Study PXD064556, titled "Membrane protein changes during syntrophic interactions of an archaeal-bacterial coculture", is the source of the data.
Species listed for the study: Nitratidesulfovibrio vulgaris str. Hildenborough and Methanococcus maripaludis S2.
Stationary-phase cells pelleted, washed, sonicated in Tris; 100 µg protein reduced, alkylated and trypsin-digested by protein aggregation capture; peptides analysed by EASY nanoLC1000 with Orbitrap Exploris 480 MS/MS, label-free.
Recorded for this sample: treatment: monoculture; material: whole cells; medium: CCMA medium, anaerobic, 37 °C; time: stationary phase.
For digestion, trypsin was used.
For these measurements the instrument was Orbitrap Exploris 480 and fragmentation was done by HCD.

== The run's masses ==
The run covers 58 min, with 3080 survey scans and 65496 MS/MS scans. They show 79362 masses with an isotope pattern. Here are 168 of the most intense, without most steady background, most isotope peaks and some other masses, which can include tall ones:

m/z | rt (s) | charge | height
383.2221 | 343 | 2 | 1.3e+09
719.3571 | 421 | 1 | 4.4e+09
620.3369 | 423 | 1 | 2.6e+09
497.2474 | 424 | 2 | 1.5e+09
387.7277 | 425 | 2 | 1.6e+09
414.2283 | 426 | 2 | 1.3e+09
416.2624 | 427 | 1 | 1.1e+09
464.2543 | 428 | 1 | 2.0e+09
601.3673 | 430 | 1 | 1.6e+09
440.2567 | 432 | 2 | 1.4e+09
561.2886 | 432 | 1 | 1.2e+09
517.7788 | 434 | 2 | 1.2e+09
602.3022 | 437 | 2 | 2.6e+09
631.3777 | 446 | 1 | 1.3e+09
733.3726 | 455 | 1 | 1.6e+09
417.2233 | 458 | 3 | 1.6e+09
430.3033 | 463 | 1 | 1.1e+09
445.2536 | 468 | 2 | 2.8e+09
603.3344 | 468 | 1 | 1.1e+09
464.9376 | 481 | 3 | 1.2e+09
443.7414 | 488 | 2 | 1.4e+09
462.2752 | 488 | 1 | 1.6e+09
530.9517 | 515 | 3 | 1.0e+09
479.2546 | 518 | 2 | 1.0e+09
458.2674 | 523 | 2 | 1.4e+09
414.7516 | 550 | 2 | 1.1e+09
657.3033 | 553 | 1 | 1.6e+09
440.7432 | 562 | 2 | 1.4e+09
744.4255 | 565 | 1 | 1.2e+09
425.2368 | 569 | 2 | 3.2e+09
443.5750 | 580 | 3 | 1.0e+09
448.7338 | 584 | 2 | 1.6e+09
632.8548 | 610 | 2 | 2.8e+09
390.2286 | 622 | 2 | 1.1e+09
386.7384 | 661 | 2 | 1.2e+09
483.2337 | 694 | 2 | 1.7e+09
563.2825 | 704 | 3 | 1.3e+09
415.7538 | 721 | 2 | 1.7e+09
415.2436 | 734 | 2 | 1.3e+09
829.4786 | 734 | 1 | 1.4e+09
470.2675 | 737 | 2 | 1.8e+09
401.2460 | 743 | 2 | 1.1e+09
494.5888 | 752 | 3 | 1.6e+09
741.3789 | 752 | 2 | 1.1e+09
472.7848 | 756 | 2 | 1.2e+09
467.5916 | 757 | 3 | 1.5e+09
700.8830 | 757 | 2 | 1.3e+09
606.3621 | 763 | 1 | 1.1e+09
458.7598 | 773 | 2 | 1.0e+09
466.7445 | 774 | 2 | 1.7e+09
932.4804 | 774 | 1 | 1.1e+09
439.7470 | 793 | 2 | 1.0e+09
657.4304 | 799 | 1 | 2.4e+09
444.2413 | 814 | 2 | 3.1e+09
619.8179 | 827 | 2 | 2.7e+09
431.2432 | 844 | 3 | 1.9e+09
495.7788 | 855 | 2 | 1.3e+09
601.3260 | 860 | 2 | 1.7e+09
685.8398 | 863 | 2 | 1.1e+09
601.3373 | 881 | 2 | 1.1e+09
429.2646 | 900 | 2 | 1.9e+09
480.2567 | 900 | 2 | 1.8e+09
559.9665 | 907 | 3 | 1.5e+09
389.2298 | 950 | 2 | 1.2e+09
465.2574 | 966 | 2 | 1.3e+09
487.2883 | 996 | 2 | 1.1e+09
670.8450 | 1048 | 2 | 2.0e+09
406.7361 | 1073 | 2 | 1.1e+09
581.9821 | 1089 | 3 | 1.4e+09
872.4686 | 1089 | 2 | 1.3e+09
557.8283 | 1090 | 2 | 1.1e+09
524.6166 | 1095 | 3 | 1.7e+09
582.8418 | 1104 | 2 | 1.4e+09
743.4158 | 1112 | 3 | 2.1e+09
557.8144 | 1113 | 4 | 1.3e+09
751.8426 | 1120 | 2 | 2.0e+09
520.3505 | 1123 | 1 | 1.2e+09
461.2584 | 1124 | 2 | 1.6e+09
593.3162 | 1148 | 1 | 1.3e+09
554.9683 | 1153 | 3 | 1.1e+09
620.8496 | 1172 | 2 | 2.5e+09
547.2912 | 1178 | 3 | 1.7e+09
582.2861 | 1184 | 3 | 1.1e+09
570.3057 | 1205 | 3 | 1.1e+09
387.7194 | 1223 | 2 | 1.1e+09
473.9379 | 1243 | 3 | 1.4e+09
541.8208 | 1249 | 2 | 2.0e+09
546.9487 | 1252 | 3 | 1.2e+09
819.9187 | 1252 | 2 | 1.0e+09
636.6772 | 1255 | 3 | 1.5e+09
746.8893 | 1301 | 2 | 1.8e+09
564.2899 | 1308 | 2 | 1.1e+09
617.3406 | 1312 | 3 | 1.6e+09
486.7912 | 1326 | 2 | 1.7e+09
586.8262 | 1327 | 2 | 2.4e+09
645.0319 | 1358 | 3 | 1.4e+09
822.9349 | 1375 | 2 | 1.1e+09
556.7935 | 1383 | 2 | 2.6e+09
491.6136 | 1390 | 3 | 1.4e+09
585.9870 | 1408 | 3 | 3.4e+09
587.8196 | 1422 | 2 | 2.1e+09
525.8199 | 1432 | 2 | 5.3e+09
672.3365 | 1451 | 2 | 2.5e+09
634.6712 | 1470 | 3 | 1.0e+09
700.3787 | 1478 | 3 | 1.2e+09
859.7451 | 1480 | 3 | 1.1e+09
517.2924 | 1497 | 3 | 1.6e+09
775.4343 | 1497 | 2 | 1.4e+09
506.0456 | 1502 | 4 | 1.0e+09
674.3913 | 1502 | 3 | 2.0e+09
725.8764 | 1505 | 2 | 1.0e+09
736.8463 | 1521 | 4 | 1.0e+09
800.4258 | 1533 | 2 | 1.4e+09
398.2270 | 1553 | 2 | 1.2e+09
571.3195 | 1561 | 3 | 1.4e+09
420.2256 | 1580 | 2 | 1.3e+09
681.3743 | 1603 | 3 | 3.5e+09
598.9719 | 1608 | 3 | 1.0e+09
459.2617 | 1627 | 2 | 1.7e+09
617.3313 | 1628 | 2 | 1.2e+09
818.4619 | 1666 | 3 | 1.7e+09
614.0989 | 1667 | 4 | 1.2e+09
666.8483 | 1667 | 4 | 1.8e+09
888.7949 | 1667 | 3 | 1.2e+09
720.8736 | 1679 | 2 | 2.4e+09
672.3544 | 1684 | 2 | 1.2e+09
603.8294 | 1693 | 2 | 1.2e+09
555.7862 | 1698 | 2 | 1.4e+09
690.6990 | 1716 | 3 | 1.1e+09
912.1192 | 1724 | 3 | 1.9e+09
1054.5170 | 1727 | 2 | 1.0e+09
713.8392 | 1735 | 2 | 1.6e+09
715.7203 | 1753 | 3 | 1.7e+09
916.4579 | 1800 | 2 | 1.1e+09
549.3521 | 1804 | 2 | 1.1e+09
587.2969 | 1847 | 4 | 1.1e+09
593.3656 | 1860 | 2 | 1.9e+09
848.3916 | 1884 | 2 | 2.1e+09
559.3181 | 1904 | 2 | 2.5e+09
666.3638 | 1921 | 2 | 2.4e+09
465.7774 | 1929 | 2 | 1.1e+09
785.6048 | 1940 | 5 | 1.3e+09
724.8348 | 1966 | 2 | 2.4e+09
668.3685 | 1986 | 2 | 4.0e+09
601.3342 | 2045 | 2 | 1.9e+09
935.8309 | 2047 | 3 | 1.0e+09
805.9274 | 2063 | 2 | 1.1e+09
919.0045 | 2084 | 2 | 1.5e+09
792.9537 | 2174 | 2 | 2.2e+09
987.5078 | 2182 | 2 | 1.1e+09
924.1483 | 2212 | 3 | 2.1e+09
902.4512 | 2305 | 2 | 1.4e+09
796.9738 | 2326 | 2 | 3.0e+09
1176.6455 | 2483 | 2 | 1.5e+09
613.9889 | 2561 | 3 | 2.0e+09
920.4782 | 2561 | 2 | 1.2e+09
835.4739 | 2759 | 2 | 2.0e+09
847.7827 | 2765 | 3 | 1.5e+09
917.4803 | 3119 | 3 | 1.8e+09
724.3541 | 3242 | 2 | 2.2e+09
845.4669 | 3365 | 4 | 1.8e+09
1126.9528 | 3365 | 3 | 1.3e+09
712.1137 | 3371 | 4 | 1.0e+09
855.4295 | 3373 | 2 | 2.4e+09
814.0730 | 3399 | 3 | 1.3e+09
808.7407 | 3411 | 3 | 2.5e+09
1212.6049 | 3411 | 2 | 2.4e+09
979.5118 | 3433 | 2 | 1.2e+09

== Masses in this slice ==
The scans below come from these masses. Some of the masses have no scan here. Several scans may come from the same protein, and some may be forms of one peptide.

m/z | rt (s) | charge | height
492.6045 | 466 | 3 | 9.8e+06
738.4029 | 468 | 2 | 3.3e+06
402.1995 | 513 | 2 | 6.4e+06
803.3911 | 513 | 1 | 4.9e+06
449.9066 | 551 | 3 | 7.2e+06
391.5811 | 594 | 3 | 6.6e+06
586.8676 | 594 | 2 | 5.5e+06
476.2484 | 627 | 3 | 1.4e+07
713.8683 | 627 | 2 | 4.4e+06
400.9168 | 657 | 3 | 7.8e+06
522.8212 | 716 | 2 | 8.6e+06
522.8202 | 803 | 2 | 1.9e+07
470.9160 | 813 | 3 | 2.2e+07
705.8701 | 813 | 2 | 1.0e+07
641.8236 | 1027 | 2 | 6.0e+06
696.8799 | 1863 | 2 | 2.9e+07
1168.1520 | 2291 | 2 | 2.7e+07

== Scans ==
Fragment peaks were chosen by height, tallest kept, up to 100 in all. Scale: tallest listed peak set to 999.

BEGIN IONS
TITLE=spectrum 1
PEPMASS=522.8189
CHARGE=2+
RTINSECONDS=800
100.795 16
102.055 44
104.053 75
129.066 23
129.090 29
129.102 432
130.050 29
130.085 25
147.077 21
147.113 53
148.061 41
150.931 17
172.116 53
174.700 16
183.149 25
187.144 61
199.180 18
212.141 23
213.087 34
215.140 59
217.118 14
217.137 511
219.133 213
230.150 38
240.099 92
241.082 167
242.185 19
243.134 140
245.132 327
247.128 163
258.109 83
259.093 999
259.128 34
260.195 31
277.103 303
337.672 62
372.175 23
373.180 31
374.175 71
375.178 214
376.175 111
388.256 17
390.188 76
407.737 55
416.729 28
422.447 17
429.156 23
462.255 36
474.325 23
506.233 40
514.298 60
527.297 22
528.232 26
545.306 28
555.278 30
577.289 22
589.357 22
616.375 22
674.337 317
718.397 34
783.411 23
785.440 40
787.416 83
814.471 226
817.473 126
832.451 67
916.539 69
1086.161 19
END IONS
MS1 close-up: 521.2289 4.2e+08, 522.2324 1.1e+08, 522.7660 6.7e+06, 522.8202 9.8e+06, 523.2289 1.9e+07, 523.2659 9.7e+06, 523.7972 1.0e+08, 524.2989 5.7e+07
Assignments:
y1+ 147.113
y2+ 260.195
y4+ 474.325
y5+ 589.357
y6+ 718.397
y7+ 817.473
y8+ 916.539
b7+ 785.440
y1-H2O+ 129.102
y1-NH3+ 130.085
y2-H2O+ 242.185
precursor-NH3++ 514.298
imm(E) 102.055
Assignment: KVVEDTIIK
Confidence: fairly high, 90%
Source protein: Energy-converting hydrogenase A subunit M (ehaM, Q6LX92)

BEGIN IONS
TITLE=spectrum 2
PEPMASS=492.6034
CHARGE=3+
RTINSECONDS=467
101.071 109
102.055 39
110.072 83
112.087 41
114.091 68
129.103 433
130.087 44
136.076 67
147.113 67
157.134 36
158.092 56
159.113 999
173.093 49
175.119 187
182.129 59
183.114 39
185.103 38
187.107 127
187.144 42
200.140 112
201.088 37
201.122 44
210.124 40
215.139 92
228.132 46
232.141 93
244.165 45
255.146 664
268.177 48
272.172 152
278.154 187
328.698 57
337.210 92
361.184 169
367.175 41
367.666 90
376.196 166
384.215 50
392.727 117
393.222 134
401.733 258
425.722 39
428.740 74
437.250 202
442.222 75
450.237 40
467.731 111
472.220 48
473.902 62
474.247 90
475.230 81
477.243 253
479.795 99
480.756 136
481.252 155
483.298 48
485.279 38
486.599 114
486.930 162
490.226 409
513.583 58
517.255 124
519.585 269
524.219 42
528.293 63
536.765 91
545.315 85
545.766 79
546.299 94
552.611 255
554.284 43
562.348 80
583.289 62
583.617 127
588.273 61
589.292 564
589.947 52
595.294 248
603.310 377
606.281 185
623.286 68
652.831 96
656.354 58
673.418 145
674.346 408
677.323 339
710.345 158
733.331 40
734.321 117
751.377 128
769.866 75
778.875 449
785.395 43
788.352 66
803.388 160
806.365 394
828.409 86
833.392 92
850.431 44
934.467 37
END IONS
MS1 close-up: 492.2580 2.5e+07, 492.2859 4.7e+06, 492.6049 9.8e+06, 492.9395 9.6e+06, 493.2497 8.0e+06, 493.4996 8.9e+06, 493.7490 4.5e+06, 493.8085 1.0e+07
Assignments:
y1+ 175.119
y2+ 232.141
y3+ 361.184
y4+ 490.226
y5+ 603.310
y6+ 674.346
y7+ 803.388
b4+ 545.315
b5+ 673.418
b5++ 337.210
b6++ 401.733
b7++ 437.250
y1-NH3+ 158.092
y4-H2O+ 472.220
b2-NH3+ 268.177
b4-NH3+ 528.293
b5-NH3++ 328.698
b6-H2O++ 392.727
b6-NH3++ 393.222
b7-NH3++ 428.740
b8-NH3++ 485.279
precursor-H2O+++ 486.599
precursor-NH3+++ 486.930
imm(E) 102.055
imm(R-NH3) 112.087
imm(Y) 136.076
Assignment: KRPYKEALEEGR
Confidence: high, 99%
Source protein: Energy-converting hydrogenase A subunit M (ehaM, Q6LX92)
Looks chimeric with: SVQVHDRDVKEAETNSR (4+), giving b2+ 187.107, y3+ 376.196, y4+ 477.243, y5+ 606.281, y6+ 677.323, y7+ 806.365

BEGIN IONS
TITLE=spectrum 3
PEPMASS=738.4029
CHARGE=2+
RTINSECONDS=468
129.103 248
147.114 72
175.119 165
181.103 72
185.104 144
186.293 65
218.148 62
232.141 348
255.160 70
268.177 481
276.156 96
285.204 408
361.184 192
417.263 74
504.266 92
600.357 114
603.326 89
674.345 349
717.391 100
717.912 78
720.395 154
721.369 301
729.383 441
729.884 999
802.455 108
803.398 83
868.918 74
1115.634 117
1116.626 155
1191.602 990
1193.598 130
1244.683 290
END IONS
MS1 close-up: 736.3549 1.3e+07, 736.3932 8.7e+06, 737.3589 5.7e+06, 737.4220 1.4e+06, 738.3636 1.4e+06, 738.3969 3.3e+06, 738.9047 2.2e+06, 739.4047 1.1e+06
The same neutral mass as scan 2, in a different charge state and at about the same time. The peaks in common include that scan's y1+, y2+, y3+, y6+ and y7+.
Assignments:
y1+ 175.119
y2+ 232.141
y3+ 361.184
y6+ 674.345
y7+ 803.398
y10+ 1191.602
b2+ 285.204
b6+ 802.455
b9+ 1115.634
b10+ 1244.683
b2-NH3+ 268.177
precursor-NH3++ 729.884
Assignment: KRPYKEALEEGR
Confidence: high, 99%
Source protein: Energy-converting hydrogenase A subunit M (ehaM, Q6LX92)

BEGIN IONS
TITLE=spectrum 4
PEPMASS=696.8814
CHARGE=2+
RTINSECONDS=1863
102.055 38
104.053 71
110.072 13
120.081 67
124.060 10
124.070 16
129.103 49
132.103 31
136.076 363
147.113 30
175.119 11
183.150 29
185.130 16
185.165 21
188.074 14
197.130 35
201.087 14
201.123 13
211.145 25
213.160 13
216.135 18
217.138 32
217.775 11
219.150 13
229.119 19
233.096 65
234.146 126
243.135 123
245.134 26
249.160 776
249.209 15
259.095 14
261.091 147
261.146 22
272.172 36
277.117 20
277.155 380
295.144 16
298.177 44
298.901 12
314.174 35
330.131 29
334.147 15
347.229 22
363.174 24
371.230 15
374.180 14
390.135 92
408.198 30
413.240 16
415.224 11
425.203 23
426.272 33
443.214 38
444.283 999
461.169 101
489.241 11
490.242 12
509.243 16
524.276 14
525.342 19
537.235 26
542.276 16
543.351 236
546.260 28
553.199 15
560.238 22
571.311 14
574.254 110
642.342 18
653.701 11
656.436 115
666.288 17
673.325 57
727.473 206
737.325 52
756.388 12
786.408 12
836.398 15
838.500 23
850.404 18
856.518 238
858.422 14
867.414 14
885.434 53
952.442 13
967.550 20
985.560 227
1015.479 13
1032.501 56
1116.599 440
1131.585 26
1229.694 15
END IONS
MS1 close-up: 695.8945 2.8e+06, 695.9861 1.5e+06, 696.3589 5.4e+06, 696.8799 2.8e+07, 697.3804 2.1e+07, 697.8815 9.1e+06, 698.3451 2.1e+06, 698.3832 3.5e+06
Assignments:
y1+ 147.113
y2+ 234.146
y3+ 347.229
y4+ 444.283
y5+ 543.351
y6+ 656.436
y7+ 727.473
y8+ 856.518
y9+ 985.560
y10+ 1116.599
y11+ 1229.694
b2+ 277.155
b3+ 408.198
b4+ 537.235
b5+ 666.288
b6+ 737.325
b7+ 850.404
y1-H2O+ 129.103
y2-H2O+ 216.135
y4-H2O+ 426.272
y5-H2O+ 525.342
y8-H2O+ 838.500
y9-H2O+ 967.550
a2+ 249.160
a4+ 509.243
internal-PI-CO 183.150
internal-AI 185.130
internal-IV-CO 185.165
internal-VP 197.130
internal-EA 201.087
internal-IS 201.123
internal-PI 211.145
internal-IV 213.160
internal-IM-CO 217.138
internal-ME-CO 233.096
internal-IM 245.134
internal-EE 259.095
internal-ME 261.091
internal-PIS 298.177
internal-EAI 314.174
internal-EEA 330.131
internal-MEE 390.135
internal-EAIV 413.240
internal-EEAI 443.214
internal-MEEA 461.169
imm(E) 102.055
imm(M) 104.053
imm(Y) 136.076
Assignment: YIMEEAIVPISK
Confidence: high, 99%
Source protein: Energy-converting hydrogenase A subunit M (ehaM, Q6LX92)
Looks chimeric with: EKIEAAGGEFVEL (2+), giving y1+ 132.103, y2+ 261.146, b3+ 371.230, b5+ 571.311, b8+ 756.388, b9+ 885.434, b10+ 1032.501

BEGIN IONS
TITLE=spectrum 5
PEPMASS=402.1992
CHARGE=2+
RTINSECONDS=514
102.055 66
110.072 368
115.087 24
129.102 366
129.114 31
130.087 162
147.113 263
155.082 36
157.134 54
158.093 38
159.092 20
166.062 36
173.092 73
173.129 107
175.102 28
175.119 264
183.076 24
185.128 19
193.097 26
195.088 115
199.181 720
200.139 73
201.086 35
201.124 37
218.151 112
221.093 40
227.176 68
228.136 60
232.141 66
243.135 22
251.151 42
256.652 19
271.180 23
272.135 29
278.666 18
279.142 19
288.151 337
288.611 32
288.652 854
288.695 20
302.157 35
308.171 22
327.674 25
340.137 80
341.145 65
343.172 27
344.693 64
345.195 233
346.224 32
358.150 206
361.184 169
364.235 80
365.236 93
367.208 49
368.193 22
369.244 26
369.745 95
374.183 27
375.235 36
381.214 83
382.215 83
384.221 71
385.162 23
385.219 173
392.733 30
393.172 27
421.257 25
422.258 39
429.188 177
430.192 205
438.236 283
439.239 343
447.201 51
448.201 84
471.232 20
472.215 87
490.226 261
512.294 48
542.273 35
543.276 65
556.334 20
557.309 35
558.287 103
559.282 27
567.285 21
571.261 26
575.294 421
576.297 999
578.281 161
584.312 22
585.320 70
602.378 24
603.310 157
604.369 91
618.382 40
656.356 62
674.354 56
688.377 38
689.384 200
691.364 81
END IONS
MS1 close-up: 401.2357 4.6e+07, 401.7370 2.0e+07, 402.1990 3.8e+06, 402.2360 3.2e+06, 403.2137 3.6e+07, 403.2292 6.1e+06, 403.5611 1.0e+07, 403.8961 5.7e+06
Compared with scan 2, this peptide measures about 672.40 Da lighter. Recurring here: scan 2's y1+, y2+, y3+, y4+, y5+ and y6+.
Assignments:
y1+ 175.119
y2+ 232.141
y3+ 361.184
y4+ 490.226
y5+ 603.310
y5++ 302.157
y6+ 674.354
b2+ 201.086
y1-NH3+ 158.093
y3-H2O+ 343.172
y4-H2O+ 472.215
b2-H2O+ 183.076
a1+ 102.055
a2+ 173.092
imm(R) 129.114
Assignment: EALEEGR
Confidence: fairly high, 90%
Source protein: Energy-converting hydrogenase A subunit M (ehaM, Q6LX92)
Looks chimeric with: LIHGYAK (2+), giving y1+ 147.113, y2+ 218.151, b2+ 227.176, b3+ 364.235, y3+ 381.214, b4+ 421.257, y4+ 438.236, y5+ 575.294, y6+ 688.377

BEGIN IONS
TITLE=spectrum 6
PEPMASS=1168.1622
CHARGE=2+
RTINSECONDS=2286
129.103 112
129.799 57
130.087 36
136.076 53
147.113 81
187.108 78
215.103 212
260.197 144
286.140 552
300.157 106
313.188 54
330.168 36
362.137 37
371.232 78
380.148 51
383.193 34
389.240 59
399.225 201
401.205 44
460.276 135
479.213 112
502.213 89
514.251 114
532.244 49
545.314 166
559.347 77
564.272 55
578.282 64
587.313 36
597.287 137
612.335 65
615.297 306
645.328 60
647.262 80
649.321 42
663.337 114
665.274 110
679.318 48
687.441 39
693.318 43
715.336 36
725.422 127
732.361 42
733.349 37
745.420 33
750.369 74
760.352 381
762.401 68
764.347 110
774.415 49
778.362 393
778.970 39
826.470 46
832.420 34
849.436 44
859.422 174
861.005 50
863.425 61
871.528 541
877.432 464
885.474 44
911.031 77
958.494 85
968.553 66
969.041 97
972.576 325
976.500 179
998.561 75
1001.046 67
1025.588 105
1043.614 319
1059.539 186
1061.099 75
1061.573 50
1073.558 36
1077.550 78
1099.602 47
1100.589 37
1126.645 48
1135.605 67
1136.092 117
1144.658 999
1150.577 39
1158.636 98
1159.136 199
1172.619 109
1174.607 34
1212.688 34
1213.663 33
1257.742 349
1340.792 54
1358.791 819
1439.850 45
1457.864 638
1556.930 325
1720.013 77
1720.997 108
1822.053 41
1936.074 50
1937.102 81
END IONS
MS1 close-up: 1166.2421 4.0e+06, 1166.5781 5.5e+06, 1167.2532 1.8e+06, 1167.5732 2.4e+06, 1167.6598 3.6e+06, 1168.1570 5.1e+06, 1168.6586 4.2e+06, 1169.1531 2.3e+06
Assignments: nothing assigned
Assignment: no peptide assigned
Some peaks fit a peptide that may have been co-isolated: DVAIDTYVVTITATPSKVAELK (2+), giving y1+ 147.113, b2+ 215.103, y2+ 260.197, b3+ 286.140, y3+ 389.240, b4+ 399.225, y4+ 460.276, b5+ 514.251, y5+ 559.347, b6+ 615.297, y6+ 687.441, b7+ 778.362, y8+ 871.528, b8+ 877.432, y9+ 972.576, b9+ 976.500, y10+ 1043.614, b10+ 1077.550, y11+ 1144.658, y12+ 1257.742, y13+ 1358.791, y14+ 1457.864, y15+ 1556.930, y18+ 1936.074

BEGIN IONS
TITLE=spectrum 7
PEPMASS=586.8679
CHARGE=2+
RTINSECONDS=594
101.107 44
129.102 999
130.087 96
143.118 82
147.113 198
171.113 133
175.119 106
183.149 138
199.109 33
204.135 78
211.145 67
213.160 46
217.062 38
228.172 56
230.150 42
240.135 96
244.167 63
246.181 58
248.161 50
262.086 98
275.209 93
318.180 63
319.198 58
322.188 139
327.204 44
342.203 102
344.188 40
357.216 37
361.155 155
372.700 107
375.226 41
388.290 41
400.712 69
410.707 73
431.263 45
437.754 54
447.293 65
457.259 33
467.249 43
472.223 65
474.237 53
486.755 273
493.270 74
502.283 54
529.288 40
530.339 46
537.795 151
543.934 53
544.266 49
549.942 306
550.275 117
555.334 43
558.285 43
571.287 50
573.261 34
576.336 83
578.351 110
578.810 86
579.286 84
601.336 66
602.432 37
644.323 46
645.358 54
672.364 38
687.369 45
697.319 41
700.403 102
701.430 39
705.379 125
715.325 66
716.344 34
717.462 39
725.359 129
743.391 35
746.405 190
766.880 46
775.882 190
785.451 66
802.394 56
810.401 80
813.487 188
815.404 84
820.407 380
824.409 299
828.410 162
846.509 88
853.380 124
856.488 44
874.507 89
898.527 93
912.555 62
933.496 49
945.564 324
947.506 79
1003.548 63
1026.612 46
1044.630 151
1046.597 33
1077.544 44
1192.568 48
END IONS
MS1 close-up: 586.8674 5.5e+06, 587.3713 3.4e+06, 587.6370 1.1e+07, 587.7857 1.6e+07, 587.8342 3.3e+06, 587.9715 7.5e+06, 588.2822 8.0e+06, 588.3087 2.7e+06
Relative to scan 1, this peptide measures about 128.10 Da heavier. The peaks in common include scan 1's b7+ and y1+. Moved by the same mass: that scan's y2+ to 388.290 (y3+ here), y4+ to 602.432 (y5+ here), y5+ to 717.462 (y6+ here), y6+ to 846.509 (y7+ here), y7+ to 945.564 (y8+ here).
Assignments:
y1+ 147.113
y2+ 275.209
y3+ 388.290
y5+ 602.432
y6+ 717.462
y7+ 846.509
y8+ 945.564
y9+ 1044.630
b2+ 228.172
b6+ 672.364
b7+ 785.451
b8+ 898.527
b9+ 1026.612
y1-H2O+ 129.102
y1-NH3+ 130.087
b2-NH3+ 211.145
a1+ 101.107
precursor-NH3++ 578.351
Assignment: KVVEDTIIKK
Confidence: high, 99%
Source protein: Energy-converting hydrogenase A subunit M (ehaM, Q6LX92)
Looks chimeric with: VAEKTDVLNGK (2+), giving b2+ 171.113, y2+ 204.135, y3+ 318.180, y4+ 431.263, b6+ 644.323, y6+ 645.358, b7+ 743.391, y7+ 746.405, y8+ 874.507, y9+ 1003.548

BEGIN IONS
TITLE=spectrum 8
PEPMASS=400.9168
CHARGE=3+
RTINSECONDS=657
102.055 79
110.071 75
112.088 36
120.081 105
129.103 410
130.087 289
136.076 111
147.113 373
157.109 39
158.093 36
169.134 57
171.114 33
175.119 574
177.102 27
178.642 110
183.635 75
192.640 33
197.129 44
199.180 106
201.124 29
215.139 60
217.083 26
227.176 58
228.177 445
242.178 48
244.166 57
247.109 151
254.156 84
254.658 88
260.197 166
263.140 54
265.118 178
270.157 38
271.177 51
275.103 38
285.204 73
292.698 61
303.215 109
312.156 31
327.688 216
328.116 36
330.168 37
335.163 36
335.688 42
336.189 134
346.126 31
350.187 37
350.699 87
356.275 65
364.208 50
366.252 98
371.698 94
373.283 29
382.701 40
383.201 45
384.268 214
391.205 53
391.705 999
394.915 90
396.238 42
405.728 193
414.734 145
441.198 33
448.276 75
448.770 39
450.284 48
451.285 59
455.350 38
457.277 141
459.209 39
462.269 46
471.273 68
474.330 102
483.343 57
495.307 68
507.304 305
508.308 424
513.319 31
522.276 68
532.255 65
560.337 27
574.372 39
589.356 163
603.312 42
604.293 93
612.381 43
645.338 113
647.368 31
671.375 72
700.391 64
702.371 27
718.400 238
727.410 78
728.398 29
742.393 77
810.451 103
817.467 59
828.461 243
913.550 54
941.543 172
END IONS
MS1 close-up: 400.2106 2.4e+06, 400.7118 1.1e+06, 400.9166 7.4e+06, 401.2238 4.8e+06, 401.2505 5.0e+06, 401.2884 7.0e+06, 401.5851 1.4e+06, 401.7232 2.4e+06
Against scan 1, this peptide measures about 156.11 Da heavier. Recurring here: scan 1's y1+, y2+, y4+, y5+, y6+ and y7+. Moved by the same mass: scan 1's b7+ to 941.543 (b8+ here).
Assignments:
y1+ 147.113
y2+ 260.197
y3+ 373.283
y4+ 474.330
y5+ 589.356
y6+ 718.400
y7+ 817.467
b2+ 285.204
b3+ 384.268
b3++ 192.640
b4+ 483.343
b4++ 242.178
b5+ 612.381
b6+ 727.410
b6++ 364.208
b7+ 828.461
b7++ 414.734
b8+ 941.543
b8++ 471.273
y1-H2O+ 129.103
y1-NH3+ 130.087
y6-H2O+ 700.391
y6-H2O++ 350.699
b3-H2O++ 183.635
b7-H2O+ 810.451
b7-H2O++ 405.728
b8-H2O++ 462.269
a3+ 356.275
a8+ 913.550
precursor-H2O+++ 394.915
internal-DTI-H2O 312.156
internal-EDT-H2O 328.116
internal-DTI 330.168
internal-EDT 346.126
internal-EDTI 459.209
imm(E) 102.055
imm(R-NH3) 112.088
Assignment: RKVVEDTIIK
Confidence: high, 99%
Source protein: Energy-converting hydrogenase A subunit M (ehaM, Q6LX92)

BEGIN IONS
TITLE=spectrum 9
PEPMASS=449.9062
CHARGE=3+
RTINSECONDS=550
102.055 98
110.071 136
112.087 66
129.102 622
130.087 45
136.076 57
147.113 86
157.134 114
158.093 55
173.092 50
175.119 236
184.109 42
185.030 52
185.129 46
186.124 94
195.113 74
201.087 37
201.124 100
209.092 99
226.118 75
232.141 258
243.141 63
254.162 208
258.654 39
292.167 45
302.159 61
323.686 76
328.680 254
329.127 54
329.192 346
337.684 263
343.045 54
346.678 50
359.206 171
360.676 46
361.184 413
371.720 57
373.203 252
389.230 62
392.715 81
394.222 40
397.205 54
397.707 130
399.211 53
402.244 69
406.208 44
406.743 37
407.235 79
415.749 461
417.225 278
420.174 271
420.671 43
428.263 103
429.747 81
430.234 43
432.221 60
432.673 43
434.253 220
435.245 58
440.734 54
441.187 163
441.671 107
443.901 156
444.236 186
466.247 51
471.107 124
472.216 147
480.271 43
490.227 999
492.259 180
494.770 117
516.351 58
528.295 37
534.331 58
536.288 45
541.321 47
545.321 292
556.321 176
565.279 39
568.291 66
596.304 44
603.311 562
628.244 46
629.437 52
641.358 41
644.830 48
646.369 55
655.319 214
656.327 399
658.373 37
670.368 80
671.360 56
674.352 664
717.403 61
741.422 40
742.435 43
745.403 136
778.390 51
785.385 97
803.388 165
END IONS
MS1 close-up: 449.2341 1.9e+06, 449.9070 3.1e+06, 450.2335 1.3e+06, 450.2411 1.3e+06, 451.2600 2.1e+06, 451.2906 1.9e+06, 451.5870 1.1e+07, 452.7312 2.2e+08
Relative to scan 2, the neutral mass is about 128.09 Da lighter. The peaks in common include scan 2's y1+, y2+, y3+, y4+, y5+ and y7+. Shifted by that mass, divided by the ion's charge: that scan's b4+ to 417.225 (b3+ here), b5+ to 545.321 (b4+ here), b6++ to 337.684 (b5++ here), b7++ to 373.203 (b6++ here).
Assignments:
y1+ 175.119
y2+ 232.141
y3+ 361.184
y4+ 490.227
y5+ 603.311
y5++ 302.159
y7+ 803.388
y8++ 466.247
y10++ 596.304
b2+ 254.162
b3+ 417.225
b4+ 545.321
b5++ 337.684
b6+ 745.403
b6++ 373.203
b7++ 429.747
y1-NH3+ 158.093
y4-H2O+ 472.216
y7-H2O+ 785.385
b3-H2O+ 399.211
b4-NH3+ 528.295
b5-H2O++ 328.680
a3+ 389.230
a6+ 717.403
precursor-H2O+++ 443.901
precursor++ 674.352
internal-AL-CO 157.134
internal-EA-CO 173.092
internal-AL 185.129
internal-EA 201.087
internal-YK 292.167
imm(E) 102.055
imm(R-NH3) 112.087
imm(Y) 136.076
precursor-H2O+++ isotope 444.236
Assignment: RPYKEALEEGR
Confidence: high, 99%
Source protein: Energy-converting hydrogenase A subunit M (ehaM, Q6LX92)

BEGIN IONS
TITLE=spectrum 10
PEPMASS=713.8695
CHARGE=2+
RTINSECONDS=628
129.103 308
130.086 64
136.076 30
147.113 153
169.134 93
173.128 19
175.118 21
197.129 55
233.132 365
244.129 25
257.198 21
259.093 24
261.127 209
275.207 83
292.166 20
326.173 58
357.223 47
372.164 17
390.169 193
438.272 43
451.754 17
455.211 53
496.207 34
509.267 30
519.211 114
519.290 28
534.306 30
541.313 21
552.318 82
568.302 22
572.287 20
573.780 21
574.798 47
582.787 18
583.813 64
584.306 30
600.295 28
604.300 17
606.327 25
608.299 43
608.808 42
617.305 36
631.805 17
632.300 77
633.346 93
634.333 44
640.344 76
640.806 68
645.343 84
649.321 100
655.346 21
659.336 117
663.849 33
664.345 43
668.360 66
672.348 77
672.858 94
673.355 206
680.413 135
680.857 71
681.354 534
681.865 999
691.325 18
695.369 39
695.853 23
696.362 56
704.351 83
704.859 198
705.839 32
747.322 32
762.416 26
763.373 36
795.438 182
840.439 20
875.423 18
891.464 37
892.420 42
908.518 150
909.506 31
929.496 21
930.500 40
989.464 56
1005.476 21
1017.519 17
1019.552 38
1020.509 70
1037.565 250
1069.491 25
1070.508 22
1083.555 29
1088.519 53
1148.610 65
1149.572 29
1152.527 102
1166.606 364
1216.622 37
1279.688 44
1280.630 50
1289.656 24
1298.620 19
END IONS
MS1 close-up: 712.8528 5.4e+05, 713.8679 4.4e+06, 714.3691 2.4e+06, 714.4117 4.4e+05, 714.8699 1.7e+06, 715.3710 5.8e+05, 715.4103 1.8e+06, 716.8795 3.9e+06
Assignments:
y1+ 147.113
y2+ 275.207
y3+ 438.272
y4+ 552.318
y5+ 680.413
y6+ 795.438
y7+ 908.518
y8+ 1037.565
y8++ 519.290
y9+ 1166.606
y9++ 583.813
y10+ 1279.688
y10++ 640.344
b2+ 261.127
b3+ 390.169
b4+ 519.211
b5+ 632.300
b6+ 747.322
b7+ 875.423
b8+ 989.464
b9+ 1152.527
b10+ 1280.630
b10++ 640.806
y1-H2O+ 129.103
y1-NH3+ 130.086
y2-H2O+ 257.198
y4-H2O+ 534.306
y8-H2O+ 1019.552
y9-H2O+ 1148.610
y9-NH3+ 1149.572
y9-H2O++ 574.798
b2-CH4SO+ 197.129
b3-CH4SO+ 326.173
b3-H2O+ 372.164
b4-CH4SO+ 455.211
b5-CH4SO+ 568.302
b10-CH4SO+ 1216.622
b10-H2O++ 631.805
a2+ 233.132
a5+ 604.300
precursor-CH4SO++ 681.865
precursor-H2O++ 704.859
internal-DK 244.129
internal-EE 259.093
internal-YK 292.166
imm(Y) 136.076
Assignment: M[Oxidation]LEEIDKNYKK
Confidence: high, 99%
Source protein: Energy-converting hydrogenase A subunit M (ehaM, Q6LX92)

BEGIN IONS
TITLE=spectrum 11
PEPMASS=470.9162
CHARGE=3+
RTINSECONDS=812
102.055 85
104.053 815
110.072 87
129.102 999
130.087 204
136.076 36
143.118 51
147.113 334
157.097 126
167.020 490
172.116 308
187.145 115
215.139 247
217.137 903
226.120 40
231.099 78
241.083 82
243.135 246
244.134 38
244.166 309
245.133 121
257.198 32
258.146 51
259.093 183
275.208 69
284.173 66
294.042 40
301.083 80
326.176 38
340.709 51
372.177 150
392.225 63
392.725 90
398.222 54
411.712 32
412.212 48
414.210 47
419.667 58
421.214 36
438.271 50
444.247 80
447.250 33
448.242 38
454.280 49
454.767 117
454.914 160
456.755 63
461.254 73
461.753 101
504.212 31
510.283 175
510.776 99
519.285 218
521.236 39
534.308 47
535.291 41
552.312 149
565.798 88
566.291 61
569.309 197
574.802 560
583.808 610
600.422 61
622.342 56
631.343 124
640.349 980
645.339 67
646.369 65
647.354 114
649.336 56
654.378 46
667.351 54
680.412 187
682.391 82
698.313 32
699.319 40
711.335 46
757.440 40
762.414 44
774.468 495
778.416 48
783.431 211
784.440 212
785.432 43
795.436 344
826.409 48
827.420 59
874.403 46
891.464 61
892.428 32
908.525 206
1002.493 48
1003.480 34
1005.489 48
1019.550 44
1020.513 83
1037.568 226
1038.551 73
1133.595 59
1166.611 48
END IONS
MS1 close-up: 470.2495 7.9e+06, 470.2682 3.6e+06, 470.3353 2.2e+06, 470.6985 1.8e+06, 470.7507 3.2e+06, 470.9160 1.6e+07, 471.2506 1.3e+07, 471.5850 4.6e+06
Compared with scan 10, this peptide measures about 16.00 Da lighter. The peaks in common include scan 10's y5+, y6+, y7+, y8+, y8++, y9+, y9++ and y10++. Shifted by that mass: scan 10's b2+ to 245.133.
Assignments:
y1+ 147.113
y2+ 275.208
y3+ 438.271
y4+ 552.312
y5+ 680.412
y5++ 340.709
y6+ 795.436
y6++ 398.222
y7+ 908.525
y7++ 454.767
y8+ 1037.568
y8++ 519.285
y9+ 1166.611
y9++ 583.808
y10++ 640.349
b2+ 245.133
y1-H2O+ 129.102
y1-NH3+ 130.087
y2-H2O+ 257.198
y4-H2O+ 534.308
y4-NH3+ 535.291
y6-NH3+ 778.416
y8-H2O+ 1019.550
y8-H2O++ 510.283
y8-NH3++ 510.776
y9-H2O++ 574.802
y10-H2O++ 631.343
b7-H2O++ 421.214
a2+ 217.137
internal-LE-CO 215.139
internal-EE-CO 231.099
internal-EE-H2O 241.083
internal-LE 243.135
internal-EE 259.093
internal-LEE 372.177
internal-DKNY 521.236
imm(E) 102.055
imm(M) 104.053
imm(Y) 136.076
Assignment: MLEEIDKNYKK
Confidence: high, 99%
Source protein: Energy-converting hydrogenase A subunit M (ehaM, Q6LX92)
Looks chimeric with: GVTIDVAHK (2+), giving b2+ 157.097, b3+ 258.146, y2+ 284.173, y4+ 454.280, y5+ 569.309, y6+ 682.391

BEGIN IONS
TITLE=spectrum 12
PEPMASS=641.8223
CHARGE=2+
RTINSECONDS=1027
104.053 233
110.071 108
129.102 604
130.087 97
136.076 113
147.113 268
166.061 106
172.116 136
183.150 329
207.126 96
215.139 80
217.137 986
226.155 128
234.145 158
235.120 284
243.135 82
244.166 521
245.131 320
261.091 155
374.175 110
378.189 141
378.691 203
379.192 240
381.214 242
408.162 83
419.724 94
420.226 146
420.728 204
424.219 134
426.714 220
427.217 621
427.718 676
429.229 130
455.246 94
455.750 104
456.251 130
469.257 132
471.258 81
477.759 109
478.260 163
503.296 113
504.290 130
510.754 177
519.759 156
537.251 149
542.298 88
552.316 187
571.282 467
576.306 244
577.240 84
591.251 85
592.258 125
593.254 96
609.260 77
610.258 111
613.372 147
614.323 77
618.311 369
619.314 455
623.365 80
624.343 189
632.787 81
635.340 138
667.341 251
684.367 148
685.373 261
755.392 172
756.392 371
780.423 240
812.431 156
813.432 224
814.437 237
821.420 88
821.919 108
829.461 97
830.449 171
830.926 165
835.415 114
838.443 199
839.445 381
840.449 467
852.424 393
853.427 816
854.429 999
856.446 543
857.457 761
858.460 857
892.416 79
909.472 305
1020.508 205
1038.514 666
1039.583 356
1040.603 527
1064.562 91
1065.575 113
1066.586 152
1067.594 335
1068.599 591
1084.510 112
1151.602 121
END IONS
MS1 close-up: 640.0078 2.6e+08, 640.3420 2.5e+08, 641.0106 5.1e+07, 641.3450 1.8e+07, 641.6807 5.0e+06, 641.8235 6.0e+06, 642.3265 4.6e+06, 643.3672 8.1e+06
Against scan 11, this peptide measures about 128.10 Da lighter. Shared peaks include that scan's b2+ and y1+. Shifted by that mass: scan 11's y4+ to 424.219 (y3+ here), y5+ to 552.316 (y4+ here), y6+ to 667.341 (y5+ here), y7+ to 780.423 (y6+ here), y8+ to 909.472 (y7+ here).
Assignments:
y1+ 147.113
y3+ 424.219
y4+ 552.316
y5+ 667.341
y6+ 780.423
y7+ 909.472
y8+ 1038.514
y8++ 519.759
y9+ 1151.602
y9++ 576.306
b2+ 245.131
b3+ 374.175
y1-H2O+ 129.102
y1-NH3+ 130.087
y8-H2O+ 1020.508
y8-H2O++ 510.754
a2+ 217.137
imm(M) 104.053
imm(Y) 136.076
Assignment: MLEEIDKNYK
Confidence: high, 99%
Source protein: Energy-converting hydrogenase A subunit M (ehaM, Q6LX92)

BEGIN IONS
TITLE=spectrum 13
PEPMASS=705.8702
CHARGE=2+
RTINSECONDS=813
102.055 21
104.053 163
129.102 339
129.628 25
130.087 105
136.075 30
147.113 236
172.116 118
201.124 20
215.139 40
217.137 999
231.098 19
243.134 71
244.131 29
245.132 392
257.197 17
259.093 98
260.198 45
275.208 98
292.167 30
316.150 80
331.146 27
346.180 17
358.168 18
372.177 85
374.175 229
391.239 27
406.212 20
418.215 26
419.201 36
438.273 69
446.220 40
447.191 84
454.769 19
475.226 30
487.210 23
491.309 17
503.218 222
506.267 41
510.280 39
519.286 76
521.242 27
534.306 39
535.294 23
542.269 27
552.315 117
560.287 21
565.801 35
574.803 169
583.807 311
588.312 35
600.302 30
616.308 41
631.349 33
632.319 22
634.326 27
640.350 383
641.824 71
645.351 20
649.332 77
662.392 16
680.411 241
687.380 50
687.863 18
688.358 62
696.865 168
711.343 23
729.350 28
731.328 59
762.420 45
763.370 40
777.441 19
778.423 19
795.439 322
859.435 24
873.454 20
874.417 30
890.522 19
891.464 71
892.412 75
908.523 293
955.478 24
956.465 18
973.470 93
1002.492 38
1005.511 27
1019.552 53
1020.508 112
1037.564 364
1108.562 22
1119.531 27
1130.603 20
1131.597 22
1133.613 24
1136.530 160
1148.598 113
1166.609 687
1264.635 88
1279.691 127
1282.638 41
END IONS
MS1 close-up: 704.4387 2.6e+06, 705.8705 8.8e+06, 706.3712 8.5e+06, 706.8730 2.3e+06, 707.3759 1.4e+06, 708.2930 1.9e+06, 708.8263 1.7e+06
Same neutral mass as scan 11, at another charge and at about the same time. The peaks in common include scan 11's y6+, y7+, y7++, y8+, y8++, y9+, y9++ and y10++.
Assignments:
y1+ 147.113
y2+ 275.208
y3+ 438.273
y4+ 552.315
y5+ 680.411
y6+ 795.439
y7+ 908.523
y7++ 454.769
y8+ 1037.564
y8++ 519.286
y9+ 1166.609
y9++ 583.807
y10+ 1279.691
y10++ 640.350
b2+ 245.132
b3+ 374.175
b4+ 503.218
b5+ 616.308
b6+ 731.328
b8+ 973.470
b9+ 1136.530
b10+ 1264.635
y1-H2O+ 129.102
y1-NH3+ 130.087
y2-H2O+ 257.197
y4-H2O+ 534.306
y4-NH3+ 535.294
y8-H2O+ 1019.552
y8-H2O++ 510.280
y9-H2O+ 1148.598
y9-H2O++ 574.803
y10-H2O++ 631.349
a2+ 217.137
a3+ 346.180
a4+ 475.226
a5+ 588.312
precursor-H2O++ 696.865
internal-LE-CO 215.139
internal-EE-CO 231.098
internal-LE 243.134
internal-DK 244.131
internal-EE 259.093
internal-YK 292.167
internal-LEE 372.177
internal-KNY 406.212
imm(E) 102.055
imm(M) 104.053
imm(Y) 136.075
Assignment: MLEEIDKNYKK
Confidence: high, 99%
Source protein: Energy-converting hydrogenase A subunit M (ehaM, Q6LX92)

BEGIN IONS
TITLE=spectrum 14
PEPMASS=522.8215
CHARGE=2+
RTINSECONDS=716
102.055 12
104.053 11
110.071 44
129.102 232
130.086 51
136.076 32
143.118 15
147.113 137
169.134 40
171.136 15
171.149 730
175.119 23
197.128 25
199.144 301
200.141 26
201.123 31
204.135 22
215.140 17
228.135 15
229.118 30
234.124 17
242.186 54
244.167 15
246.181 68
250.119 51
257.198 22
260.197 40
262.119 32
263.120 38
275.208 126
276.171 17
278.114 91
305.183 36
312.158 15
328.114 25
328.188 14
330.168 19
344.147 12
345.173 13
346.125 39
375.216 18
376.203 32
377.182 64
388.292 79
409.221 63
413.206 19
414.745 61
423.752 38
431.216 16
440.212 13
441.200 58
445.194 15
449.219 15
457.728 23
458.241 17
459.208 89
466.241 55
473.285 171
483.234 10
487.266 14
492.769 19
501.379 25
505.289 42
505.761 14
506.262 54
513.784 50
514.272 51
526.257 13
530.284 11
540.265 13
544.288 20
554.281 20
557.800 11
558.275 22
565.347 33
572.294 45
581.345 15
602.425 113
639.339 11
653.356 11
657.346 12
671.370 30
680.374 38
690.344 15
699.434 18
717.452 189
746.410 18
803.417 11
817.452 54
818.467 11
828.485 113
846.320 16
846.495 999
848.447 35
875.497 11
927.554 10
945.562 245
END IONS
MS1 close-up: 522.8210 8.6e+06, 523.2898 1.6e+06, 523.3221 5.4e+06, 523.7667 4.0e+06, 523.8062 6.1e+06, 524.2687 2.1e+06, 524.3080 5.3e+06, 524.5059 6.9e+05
Against scan 7, the neutral mass is about 128.09 Da lighter. The peaks in common include that scan's y1+, y2+, y3+, y5+, y6+, y7+ and y8+. Moved by the same mass: scan 7's b7+ to 657.346 (b6+ here).
Assignments:
y1+ 147.113
y2+ 275.208
y3+ 388.292
y4+ 501.379
y5+ 602.425
y6+ 717.452
y7+ 846.495
y7++ 423.752
y8+ 945.562
y8++ 473.285
b2+ 199.144
b3+ 328.188
b6+ 657.346
y1-H2O+ 129.102
y1-NH3+ 130.086
y2-H2O+ 257.198
y6-H2O+ 699.434
y7-H2O+ 828.485
y7-H2O++ 414.745
y8-H2O+ 927.554
b5-H2O+ 526.257
b6-H2O+ 639.339
a2+ 171.149
internal-TI-H2O 197.128
internal-VE-CO 201.123
internal-TI 215.140
internal-VE 229.118
internal-IK 242.186
internal-DTI-H2O 312.158
internal-EDT-H2O 328.114
internal-DTI 330.168
internal-VED 344.147
internal-EDT 346.125
internal-VEDT 445.194
internal-EDTI 459.208
imm(E) 102.055
Assignment: VVEDTIIKK
Confidence: high, 99%
Source protein: Energy-converting hydrogenase A subunit M (ehaM, Q6LX92)

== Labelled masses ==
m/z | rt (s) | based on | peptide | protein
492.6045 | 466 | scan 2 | KRPYKEALEEGR | ehaM
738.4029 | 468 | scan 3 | KRPYKEALEEGR | ehaM
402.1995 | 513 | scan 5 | EALEEGR | ehaM
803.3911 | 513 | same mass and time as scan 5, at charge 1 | EALEEGR | ehaM
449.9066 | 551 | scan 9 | RPYKEALEEGR | ehaM
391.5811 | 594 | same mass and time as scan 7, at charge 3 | KVVEDTIIKK | ehaM
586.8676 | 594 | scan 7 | KVVEDTIIKK | ehaM
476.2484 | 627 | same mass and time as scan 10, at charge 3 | M[Oxidation]LEEIDKNYKK | ehaM
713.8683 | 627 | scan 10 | M[Oxidation]LEEIDKNYKK | ehaM
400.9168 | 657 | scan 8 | RKVVEDTIIK | ehaM
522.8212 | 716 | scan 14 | VVEDTIIKK | ehaM
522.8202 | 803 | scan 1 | KVVEDTIIK | ehaM
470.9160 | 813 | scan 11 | MLEEIDKNYKK | ehaM
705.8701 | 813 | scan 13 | MLEEIDKNYKK | ehaM
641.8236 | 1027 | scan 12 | MLEEIDKNYK | ehaM
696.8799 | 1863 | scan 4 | YIMEEAIVPISK | ehaM
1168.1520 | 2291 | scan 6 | unknown | -

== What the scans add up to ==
- Scans 1, 2, 3, 4, 5, 7, 8, 9, 10, 11, 12, 13 and 14: 10 peptides of Energy-converting hydrogenase A subunit M (ehaM, Q6LX92). These scans cover residues 1-11, 26-37 and 104-125 of its 136 residues.